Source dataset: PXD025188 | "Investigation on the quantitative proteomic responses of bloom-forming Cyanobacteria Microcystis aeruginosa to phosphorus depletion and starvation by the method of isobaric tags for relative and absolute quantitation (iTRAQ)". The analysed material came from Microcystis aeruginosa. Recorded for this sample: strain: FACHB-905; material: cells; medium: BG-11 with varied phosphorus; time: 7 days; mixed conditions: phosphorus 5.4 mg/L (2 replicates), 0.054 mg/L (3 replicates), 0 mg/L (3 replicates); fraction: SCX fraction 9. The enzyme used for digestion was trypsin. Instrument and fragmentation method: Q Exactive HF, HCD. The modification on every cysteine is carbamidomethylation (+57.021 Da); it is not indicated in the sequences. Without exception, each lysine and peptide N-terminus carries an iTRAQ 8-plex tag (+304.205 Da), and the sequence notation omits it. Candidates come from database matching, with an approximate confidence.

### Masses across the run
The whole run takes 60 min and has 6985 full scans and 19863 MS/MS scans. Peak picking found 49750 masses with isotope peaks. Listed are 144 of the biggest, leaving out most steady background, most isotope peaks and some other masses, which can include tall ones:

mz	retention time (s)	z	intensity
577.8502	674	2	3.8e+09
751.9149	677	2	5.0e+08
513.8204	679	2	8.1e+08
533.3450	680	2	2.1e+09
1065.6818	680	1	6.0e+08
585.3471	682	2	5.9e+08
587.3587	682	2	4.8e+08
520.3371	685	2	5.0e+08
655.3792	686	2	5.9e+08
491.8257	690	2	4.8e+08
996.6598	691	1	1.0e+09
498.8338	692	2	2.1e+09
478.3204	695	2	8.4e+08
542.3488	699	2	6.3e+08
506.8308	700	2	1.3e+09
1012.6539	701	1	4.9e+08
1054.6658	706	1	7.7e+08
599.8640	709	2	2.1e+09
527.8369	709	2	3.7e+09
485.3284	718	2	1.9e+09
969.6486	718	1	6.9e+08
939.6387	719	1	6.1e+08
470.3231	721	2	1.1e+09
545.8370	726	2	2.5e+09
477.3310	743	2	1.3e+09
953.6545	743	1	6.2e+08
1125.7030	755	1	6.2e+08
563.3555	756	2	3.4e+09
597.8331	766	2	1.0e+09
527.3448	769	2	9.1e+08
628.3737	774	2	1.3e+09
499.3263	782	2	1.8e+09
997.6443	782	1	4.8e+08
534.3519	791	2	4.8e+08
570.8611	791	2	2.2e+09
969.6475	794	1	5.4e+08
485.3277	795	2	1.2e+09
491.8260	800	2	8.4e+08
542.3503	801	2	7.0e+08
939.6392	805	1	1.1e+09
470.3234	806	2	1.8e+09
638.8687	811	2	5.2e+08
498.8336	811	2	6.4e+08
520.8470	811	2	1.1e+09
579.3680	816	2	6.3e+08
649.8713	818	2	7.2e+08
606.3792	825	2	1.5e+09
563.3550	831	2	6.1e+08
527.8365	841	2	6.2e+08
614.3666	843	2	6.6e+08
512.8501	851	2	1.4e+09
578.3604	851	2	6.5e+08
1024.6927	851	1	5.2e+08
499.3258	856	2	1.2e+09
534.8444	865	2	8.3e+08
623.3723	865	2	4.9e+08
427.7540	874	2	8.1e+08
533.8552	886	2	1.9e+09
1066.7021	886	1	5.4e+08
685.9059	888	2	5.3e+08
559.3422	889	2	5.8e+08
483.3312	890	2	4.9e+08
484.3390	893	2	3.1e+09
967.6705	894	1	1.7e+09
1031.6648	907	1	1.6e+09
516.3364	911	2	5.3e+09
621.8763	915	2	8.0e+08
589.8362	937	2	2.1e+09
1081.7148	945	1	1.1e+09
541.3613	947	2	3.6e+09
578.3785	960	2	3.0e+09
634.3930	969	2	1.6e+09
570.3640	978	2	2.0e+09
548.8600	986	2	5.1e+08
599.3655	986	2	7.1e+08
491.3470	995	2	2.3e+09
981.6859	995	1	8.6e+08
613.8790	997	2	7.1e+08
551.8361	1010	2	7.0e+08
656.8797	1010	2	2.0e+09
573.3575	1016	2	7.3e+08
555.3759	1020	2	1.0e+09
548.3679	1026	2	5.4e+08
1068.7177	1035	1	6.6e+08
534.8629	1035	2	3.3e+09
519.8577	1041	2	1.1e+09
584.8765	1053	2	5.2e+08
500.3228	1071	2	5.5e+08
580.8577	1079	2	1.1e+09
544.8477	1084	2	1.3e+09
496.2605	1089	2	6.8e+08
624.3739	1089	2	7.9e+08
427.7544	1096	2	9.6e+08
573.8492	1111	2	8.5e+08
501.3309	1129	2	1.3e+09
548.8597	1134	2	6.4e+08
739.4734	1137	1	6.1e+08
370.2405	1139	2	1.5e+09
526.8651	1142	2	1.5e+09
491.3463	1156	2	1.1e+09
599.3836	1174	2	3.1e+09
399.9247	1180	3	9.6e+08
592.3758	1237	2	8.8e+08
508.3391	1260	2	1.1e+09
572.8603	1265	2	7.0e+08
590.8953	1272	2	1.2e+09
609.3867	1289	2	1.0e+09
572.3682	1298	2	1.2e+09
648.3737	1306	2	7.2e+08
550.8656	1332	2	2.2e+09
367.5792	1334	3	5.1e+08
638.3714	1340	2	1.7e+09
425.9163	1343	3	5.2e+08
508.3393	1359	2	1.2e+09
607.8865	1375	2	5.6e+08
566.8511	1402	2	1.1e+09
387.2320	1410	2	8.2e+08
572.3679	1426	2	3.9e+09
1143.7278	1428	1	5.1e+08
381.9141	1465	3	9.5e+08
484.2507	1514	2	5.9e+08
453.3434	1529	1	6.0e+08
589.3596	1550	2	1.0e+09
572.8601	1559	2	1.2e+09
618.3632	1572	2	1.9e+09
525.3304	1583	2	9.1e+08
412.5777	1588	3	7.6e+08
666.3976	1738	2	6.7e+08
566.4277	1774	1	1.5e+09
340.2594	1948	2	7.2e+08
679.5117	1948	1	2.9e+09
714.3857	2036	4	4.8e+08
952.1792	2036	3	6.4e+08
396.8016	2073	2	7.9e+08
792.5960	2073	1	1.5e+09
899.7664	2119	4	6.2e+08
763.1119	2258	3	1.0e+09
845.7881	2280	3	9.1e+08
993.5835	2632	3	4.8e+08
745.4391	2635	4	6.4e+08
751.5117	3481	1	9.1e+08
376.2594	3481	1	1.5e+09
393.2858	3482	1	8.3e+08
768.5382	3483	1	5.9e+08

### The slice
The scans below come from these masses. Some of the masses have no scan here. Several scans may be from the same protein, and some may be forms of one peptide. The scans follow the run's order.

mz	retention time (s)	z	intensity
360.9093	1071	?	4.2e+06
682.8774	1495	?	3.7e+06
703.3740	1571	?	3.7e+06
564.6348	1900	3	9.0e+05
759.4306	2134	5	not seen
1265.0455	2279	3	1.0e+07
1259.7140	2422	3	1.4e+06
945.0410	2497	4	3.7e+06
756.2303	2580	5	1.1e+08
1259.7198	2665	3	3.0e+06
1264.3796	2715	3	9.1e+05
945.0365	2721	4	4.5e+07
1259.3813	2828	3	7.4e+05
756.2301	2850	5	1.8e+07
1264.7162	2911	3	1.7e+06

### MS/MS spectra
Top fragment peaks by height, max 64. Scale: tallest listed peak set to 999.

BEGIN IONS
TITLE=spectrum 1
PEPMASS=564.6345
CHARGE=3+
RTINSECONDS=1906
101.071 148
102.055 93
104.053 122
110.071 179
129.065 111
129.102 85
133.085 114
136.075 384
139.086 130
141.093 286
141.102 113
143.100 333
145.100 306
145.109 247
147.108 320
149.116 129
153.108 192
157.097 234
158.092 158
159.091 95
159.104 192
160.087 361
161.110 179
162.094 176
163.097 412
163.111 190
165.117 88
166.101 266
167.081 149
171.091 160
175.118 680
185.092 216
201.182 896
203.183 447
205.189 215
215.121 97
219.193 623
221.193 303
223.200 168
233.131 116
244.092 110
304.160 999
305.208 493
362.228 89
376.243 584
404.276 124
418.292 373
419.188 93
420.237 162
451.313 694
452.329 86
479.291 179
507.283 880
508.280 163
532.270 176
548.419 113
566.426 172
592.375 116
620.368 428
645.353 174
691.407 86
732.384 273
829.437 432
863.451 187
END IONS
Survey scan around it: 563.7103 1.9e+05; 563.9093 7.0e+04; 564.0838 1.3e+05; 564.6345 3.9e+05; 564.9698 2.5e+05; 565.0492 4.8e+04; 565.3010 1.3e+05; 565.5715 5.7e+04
Best candidate: AMLAGDPSILDER - 0.99
Assignments:
- 175.118: y1 +R
- 304.160: y2 +E
- 419.188: y3 +D
- 532.270: y4 +L
- 645.353: y5 +I
- 732.384: y6 +S
- 829.437: y7 +P
- 376.243: b1 +A
- 507.283: b2 +M
- 620.368: b3 +L
- 691.407: b4 +A
- 863.451: b6 +GD
- 158.092: y1-NH3
- 479.291: a2
- 592.375: a3
- 244.092: int AGD
- 102.055: E immonium
- 104.053: M immonium
- 305.208: tag ion

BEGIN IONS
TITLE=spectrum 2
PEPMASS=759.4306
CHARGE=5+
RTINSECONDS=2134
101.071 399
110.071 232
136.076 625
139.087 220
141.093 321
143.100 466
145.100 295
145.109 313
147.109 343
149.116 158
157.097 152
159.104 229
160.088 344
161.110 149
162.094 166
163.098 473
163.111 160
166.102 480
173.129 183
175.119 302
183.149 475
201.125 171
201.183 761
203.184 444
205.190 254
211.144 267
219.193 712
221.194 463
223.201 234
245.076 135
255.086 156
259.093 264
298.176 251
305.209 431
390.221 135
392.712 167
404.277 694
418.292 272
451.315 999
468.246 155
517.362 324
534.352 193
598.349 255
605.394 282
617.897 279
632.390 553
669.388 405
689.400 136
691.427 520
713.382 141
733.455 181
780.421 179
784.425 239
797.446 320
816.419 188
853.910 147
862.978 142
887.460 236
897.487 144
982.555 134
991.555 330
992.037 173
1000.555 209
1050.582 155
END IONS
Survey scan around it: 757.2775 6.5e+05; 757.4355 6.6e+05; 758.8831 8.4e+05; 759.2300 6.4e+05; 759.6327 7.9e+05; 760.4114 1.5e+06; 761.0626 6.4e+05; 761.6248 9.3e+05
Best candidate: VLN(deam)GLKETYNSLGVPISSTVQAIQAM(ox)K at M+2 - 0.90
Assignments:
- 451.315: y1 +K
- 598.349: y2 +M(ox)
- 669.388: y3 +A
- 797.446: y4 +Q
- 404.277: b1 +V
- 517.362: b2 +L
- 632.390: b3 +N(deam)
- 689.400: b4 +G
- 617.897: b6++ +LK
- 534.352: y2-CH4SO
- 780.421: y4-NH3
- 862.978: b10-NH3++
- 991.555: b13-NH3++
- 298.176: int PIS
- 101.071: Q immonium
- 136.076: Y immonium
- 305.209: tag ion

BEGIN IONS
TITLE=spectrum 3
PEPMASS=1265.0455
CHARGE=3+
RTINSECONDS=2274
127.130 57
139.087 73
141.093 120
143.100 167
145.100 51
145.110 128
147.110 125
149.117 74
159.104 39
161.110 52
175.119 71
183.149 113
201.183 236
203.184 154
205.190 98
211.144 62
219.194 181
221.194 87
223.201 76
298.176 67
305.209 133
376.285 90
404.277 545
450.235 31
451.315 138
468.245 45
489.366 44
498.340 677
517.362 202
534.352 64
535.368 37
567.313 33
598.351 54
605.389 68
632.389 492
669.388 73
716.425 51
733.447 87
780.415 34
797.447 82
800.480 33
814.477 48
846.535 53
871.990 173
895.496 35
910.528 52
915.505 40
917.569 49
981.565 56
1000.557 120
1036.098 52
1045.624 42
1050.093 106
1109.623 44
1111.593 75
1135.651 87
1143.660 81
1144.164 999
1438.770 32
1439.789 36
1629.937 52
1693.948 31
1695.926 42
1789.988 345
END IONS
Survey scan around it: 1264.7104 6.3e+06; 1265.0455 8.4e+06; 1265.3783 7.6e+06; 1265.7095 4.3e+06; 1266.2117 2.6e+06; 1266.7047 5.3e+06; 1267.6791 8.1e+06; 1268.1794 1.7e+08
Best candidate: VLN(deam)GLKETYNSLGVPISSTVQAIQAM(ox)K at M+2 - 0.90
Assignments:
- 451.315: y1 +K
- 598.351: y2 +M(ox)
- 669.388: y3 +A
- 797.447: y4 +Q
- 910.528: y5 +I
- 981.565: y6 +A
- 1109.623: y7 +Q
- 1693.948: y13
- 404.277: b1 +V
- 517.362: b2 +L
- 632.389: b3 +N(deam)
- 814.477: b9++
- 534.352: y2-CH4SO
- 605.389: y3-CH4SO
- 733.447: y4-CH4SO
- 780.415: y4-NH3
- 846.535: y5-CH4SO
- 917.569: y6-CH4SO
- 1045.624: y7-CH4SO
- 1629.937: y13-CH4SO
- 376.285: a1
- 489.366: a2
- 298.176: int PIS
- 305.209: tag ion

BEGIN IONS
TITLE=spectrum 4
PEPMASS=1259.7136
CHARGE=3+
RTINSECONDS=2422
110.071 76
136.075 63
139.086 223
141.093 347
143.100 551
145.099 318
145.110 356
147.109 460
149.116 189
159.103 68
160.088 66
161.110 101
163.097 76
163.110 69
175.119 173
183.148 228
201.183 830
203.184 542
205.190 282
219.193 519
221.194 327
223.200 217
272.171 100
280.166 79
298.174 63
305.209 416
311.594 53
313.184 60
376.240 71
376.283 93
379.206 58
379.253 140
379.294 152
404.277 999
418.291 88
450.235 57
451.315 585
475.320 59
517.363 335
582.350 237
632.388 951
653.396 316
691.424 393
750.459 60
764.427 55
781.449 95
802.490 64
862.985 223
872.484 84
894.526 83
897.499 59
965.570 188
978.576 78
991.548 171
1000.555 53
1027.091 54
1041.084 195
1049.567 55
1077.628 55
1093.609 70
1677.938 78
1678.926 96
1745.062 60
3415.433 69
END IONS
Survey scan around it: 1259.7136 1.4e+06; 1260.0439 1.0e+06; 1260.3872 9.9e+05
Best candidate: VLN(deam)GLKETYNSLGVPISSTVQAIQAMK at M+2 - 0.90
Assignments:
- 451.315: y1 +K
- 582.350: y2 +M
- 653.396: y3 +A
- 781.449: y4 +Q
- 894.526: y5 +I
- 965.570: y6 +A
- 1677.938: y13
- 404.277: b1 +V
- 517.363: b2 +L
- 632.388: b3 +N(deam)
- 802.490: b5 +GL
- 764.427: y4-NH3
- 862.985: b10-NH3++
- 991.548: b13-NH3++
- 1041.084: b14-NH3++
- 376.283: a1
- 280.166: int PIS-H2O
- 298.174: int PIS
- 313.184: int QAI
- 136.075: Y immonium
- 305.209: tag ion

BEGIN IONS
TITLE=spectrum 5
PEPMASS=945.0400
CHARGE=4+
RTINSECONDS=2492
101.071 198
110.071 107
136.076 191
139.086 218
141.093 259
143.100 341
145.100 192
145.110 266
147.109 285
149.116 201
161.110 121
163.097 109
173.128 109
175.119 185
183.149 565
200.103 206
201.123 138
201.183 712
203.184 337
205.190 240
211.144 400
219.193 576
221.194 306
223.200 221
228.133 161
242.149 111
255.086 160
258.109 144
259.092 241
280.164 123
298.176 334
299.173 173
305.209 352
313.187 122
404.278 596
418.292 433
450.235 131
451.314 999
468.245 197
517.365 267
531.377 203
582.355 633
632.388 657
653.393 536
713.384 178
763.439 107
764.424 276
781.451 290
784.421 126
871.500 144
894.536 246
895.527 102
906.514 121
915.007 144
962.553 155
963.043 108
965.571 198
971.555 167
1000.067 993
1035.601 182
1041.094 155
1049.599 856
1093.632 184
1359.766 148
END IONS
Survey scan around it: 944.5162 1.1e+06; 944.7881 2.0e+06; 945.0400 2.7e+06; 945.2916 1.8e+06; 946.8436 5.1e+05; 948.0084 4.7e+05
Best candidate: VLN(deam)GLKETYNSLGVPISSTVQAIQAMK at M+2 - 0.90
Assignments:
- 451.314: y1 +K
- 582.355: y2 +M
- 653.393: y3 +A
- 781.451: y4 +Q
- 894.536: y5 +I
- 965.571: y6 +A
- 1093.632: y7 +Q
- 404.278: b1 +V
- 517.365: b2 +L
- 632.388: b3 +N(deam)
- 871.500: b10++
- 915.007: b11++ +S
- 971.555: b12++ +L
- 1000.067: b13++ +G
- 1049.599: b14++ +V
- 763.439: y4-H2O
- 764.424: y4-NH3
- 962.553: b12-H2O++
- 963.043: b12-NH3++
- 1041.094: b14-NH3++
- 173.128: int SL-CO
- 183.149: int PI-CO
- 200.103: int QA
- 201.123: int SL
- 211.144: int PI
- 228.133: int VQ
- 242.149: int IQ
- 280.164: int PIS-H2O
- 298.176: int PIS
- 313.187: int QAI
- 101.071: Q immonium
- 136.076: Y immonium
- 305.209: tag ion

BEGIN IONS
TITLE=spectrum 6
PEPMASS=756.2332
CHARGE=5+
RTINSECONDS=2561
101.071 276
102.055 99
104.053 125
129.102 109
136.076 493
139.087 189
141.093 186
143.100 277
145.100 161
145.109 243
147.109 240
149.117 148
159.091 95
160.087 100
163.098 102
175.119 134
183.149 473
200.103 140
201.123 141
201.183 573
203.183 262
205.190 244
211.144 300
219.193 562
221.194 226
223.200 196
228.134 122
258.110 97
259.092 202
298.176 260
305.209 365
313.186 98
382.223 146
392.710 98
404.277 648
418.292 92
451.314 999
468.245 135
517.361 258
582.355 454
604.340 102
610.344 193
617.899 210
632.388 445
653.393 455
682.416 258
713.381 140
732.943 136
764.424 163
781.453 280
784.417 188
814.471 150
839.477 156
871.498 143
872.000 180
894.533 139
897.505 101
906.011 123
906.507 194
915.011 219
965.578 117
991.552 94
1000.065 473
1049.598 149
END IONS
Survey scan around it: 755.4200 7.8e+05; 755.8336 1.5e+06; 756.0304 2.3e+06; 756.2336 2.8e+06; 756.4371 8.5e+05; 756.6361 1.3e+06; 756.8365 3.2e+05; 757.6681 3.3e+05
Best candidate: VLN(deam)GLKETYNSLGVPISSTVQAIQAMK at M+2 - 0.90
Assignments:
- 451.314: y1 +K
- 582.355: y2 +M
- 653.393: y3 +A
- 781.453: y4 +Q
- 894.533: y5 +I
- 965.578: y6 +A
- 839.477: y13++
- 404.277: b1 +V
- 517.361: b2 +L
- 632.388: b3 +N(deam)
- 617.899: b6++ +GLK
- 682.416: b7++ +E
- 732.943: b8++ +T
- 814.471: b9++ +Y
- 871.498: b10++ +N
- 915.011: b11++ +S
- 1000.065: b13++ +LG
- 1049.598: b14++ +V
- 764.424: y4-NH3
- 906.011: b11-H2O++
- 906.507: b11-NH3++
- 991.552: b13-NH3++
- 183.149: int PI-CO
- 200.103: int QA
- 201.123: int SL
- 211.144: int PI
- 228.134: int VQ
- 298.176: int PIS
- 313.186: int QAI
- 101.071: Q immonium
- 102.055: E immonium
- 104.053: M immonium
- 136.076: Y immonium
- 305.209: tag ion
- 872.000: b10++ M+1

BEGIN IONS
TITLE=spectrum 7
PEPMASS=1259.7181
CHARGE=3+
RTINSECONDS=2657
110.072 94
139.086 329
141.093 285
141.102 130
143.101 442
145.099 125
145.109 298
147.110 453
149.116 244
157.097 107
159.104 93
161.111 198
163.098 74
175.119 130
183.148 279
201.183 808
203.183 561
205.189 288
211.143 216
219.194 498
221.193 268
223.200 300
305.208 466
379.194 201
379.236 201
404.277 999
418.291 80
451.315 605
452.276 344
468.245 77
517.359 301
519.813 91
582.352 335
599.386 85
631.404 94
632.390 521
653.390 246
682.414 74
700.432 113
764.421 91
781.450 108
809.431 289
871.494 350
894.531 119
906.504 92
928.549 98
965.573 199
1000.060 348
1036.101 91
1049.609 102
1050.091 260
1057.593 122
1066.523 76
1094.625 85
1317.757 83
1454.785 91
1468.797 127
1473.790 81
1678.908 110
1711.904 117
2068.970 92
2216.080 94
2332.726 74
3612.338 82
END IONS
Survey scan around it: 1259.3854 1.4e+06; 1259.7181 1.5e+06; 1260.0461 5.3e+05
Best candidate: VLN(deam)GLKETYNSLGVPISSTVQAIQAMK at M+2 - 0.90
Assignments:
- 451.315: y1 +K
- 582.352: y2 +M
- 653.390: y3 +A
- 781.450: y4 +Q
- 894.531: y5 +I
- 965.573: y6 +A
- 404.277: b1 +V
- 517.359: b2 +L
- 632.390: b3 +N(deam)
- 682.414: b7++
- 871.494: b10++ +TYN
- 1000.060: b13++ +SLG
- 1049.609: b14++ +V
- 764.421: y4-NH3
- 906.504: b11-NH3++
- 305.208: tag ion

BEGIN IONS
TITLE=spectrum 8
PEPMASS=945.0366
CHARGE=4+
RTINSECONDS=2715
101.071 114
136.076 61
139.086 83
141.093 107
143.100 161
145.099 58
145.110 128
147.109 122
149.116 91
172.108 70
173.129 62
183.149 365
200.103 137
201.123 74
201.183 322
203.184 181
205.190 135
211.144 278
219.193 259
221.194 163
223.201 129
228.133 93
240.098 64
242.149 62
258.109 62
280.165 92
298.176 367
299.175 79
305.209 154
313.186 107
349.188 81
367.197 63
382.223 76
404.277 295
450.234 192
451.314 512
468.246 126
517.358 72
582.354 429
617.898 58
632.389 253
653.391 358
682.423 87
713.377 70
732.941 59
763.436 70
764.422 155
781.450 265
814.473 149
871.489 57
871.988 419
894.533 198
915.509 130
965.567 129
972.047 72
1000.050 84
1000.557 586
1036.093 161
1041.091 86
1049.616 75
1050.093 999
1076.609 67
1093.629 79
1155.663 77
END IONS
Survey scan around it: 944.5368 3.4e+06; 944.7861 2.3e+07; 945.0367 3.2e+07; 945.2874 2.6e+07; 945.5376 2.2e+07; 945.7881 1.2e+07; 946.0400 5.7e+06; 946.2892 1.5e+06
Best candidate: VLN(deam)GLKETYNSLGVPISSTVQAIQAMK at M+2 - 0.90
Assignments:
- 451.314: y1 +K
- 582.354: y2 +M
- 653.391: y3 +A
- 781.450: y4 +Q
- 894.533: y5 +I
- 965.567: y6 +A
- 1093.629: y7 +Q
- 404.277: b1 +V
- 517.358: b2 +L
- 632.389: b3 +N(deam)
- 617.898: b6++ +GLK
- 682.423: b7++ +E
- 732.941: b8++ +T
- 814.473: b9++ +Y
- 871.489: b10++ +N
- 1000.050: b13++ +SLG
- 763.436: y4-H2O
- 764.422: y4-NH3
- 1076.609: y7-NH3
- 1041.091: b14-NH3++
- 280.165: int PIS-H2O
- 298.176: int PIS
- 313.186: int QAI
- 101.071: Q immonium
- 136.076: Y immonium
- 305.209: tag ion
- 871.988: b10++ M+1
- 1000.557: b13++ M+1

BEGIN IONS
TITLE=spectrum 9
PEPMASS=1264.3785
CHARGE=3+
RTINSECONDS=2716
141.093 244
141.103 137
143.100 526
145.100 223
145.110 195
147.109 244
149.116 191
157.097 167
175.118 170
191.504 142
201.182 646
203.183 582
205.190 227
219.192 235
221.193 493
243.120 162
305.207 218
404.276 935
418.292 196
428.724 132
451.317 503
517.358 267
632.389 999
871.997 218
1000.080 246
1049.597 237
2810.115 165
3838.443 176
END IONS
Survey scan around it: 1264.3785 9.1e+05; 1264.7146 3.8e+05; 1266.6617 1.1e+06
Best candidate: VLN(deam)GLKETYNSLGVPISSTVQAIQAM(ox)K - 0.60 or another sequence or form - 0.40
Assignments:
- 451.317: y1 +K
- 404.276: b1 +V
- 517.358: b2 +L
- 632.389: b3 +N(deam)
- 1000.080: b13++
- 1049.597: b14++ +V

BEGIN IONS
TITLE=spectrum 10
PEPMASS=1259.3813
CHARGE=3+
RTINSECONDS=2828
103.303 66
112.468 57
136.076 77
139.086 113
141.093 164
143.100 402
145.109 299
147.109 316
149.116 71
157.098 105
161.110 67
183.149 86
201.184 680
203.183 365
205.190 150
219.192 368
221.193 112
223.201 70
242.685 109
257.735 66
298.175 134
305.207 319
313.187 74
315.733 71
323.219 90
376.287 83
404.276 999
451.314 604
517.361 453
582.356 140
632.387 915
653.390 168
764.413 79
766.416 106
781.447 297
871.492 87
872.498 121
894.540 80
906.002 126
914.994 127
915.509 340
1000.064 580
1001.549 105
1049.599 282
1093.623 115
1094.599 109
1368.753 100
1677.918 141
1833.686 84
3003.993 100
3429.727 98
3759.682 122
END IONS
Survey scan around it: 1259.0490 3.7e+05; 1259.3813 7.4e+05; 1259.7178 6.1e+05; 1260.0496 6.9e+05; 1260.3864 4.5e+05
Best candidate: VLN(deam)GLKETYNSLGVPISSTVQAIQAMK at M+1 - 0.90
Assignments:
- 451.314: y1 +K
- 582.356: y2 +M
- 653.390: y3 +A
- 781.447: y4 +Q
- 894.540: y5 +I
- 1093.623: y7 +QA
- 404.276: b1 +V
- 517.361: b2 +L
- 632.387: b3 +N(deam)
- 871.492: b10++
- 1000.064: b13++ +SLG
- 1049.599: b14++ +V
- 764.413: y4-NH3
- 906.002: b11-H2O++
- 376.287: a1
- 298.175: int PIS
- 313.187: int QAI
- 136.076: Y immonium
- 305.207: tag ion

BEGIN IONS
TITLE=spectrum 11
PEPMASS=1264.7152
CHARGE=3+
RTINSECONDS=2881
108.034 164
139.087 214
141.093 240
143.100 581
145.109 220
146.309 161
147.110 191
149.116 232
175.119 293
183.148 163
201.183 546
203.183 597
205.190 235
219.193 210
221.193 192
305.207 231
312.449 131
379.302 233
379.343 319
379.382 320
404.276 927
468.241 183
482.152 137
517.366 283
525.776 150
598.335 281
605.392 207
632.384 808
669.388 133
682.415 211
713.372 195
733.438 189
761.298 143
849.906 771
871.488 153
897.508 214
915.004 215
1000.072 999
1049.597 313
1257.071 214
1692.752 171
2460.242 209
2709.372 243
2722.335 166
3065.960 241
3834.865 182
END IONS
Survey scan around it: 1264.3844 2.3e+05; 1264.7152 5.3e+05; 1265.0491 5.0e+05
Best candidate: VLN(deam)GLKETYNSLGVPISSTVQAIQAM(ox)K at M+1 - 0.80 or VLN(deam)GLKETYNSLGVPISSTVQAIQ(deam)AM(ox)K - 0.05 or another sequence or form - 0.15
Assignments (top candidate):
- 598.335: y2 +M(ox)K
- 669.388: y3 +A
- 404.276: b1 +V
- 517.366: b2 +L
- 632.384: b3 +N(deam)
- 682.415: b7++
- 871.488: b10++ +TYN
- 915.004: b11++ +S
- 1000.072: b13++ +LG
- 1049.597: b14++ +V
- 733.438: y4-CH4SO
- 305.207: tag ion

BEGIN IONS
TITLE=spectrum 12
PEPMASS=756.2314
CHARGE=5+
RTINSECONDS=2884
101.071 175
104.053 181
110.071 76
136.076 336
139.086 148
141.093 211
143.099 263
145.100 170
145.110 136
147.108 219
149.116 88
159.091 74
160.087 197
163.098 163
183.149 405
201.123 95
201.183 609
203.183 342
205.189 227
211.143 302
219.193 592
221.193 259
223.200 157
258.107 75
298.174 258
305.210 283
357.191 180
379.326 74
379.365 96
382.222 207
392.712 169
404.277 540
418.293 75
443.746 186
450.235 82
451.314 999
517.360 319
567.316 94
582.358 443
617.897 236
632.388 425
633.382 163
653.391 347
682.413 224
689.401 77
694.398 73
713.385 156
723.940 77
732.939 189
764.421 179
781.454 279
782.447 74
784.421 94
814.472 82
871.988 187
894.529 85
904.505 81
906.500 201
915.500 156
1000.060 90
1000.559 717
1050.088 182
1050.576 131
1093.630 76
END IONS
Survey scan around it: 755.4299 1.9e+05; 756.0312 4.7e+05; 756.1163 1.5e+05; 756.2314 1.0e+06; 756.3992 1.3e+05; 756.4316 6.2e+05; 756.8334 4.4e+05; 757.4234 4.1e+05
Best candidate: VLN(deam)GLKETYNSLGVPISSTVQAIQAMK at M+2 - 0.90
Assignments:
- 451.314: y1 +K
- 582.358: y2 +M
- 653.391: y3 +A
- 781.454: y4 +Q
- 894.529: y5 +I
- 1093.630: y7 +QA
- 404.277: b1 +V
- 517.360: b2 +L
- 632.388: b3 +N(deam)
- 689.401: b4 +G
- 617.897: b6++ +LK
- 682.413: b7++ +E
- 732.939: b8++ +T
- 814.472: b9++ +Y
- 1000.060: b13++
- 764.421: y4-NH3
- 723.940: b8-H2O++
- 906.500: b11-NH3++
- 298.174: int PIS
- 101.071: Q immonium
- 104.053: M immonium
- 136.076: Y immonium
- 305.210: tag ion
- 1000.559: b13++ M+1

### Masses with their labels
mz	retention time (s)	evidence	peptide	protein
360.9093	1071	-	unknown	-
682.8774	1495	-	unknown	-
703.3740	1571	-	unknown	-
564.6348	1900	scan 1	AMLAGDPSILDER	apcB
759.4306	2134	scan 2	VLN(deam)GLKETYNSLGVPISSTVQAIQAM(ox)K at M+2	apcB
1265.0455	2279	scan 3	VLN(deam)GLKETYNSLGVPISSTVQAIQAM(ox)K at M+2	apcB
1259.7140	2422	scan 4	VLN(deam)GLKETYNSLGVPISSTVQAIQAMK at M+2	apcB
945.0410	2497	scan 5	VLN(deam)GLKETYNSLGVPISSTVQAIQAMK at M+2	apcB
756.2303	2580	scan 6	VLN(deam)GLKETYNSLGVPISSTVQAIQAMK at M+2	apcB
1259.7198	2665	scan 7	VLN(deam)GLKETYNSLGVPISSTVQAIQAMK at M+2	apcB
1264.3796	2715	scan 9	VLN(deam)GLKETYNSLGVPISSTVQAIQAM(ox)K (uncertain)	apcB, if the peptide is right
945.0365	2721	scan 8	VLN(deam)GLKETYNSLGVPISSTVQAIQAMK at M+2	apcB
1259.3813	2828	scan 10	VLN(deam)GLKETYNSLGVPISSTVQAIQAMK at M+1	apcB
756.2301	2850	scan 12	VLN(deam)GLKETYNSLGVPISSTVQAIQAMK at M+2	apcB
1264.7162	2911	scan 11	VLN(deam)GLKETYNSLGVPISSTVQAIQAM(ox)K at M+1 (modification uncertain)	apcB

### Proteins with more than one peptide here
- Scans 1, 2, 3, 4, 5, 6, 7, 8, 10, 11 and 12: 2 peptides of Allophycocyanin beta subunit (apcB, B0JRU8). These scans cover residues 95-134 of its 161 residues. Scan 9 may belong here too.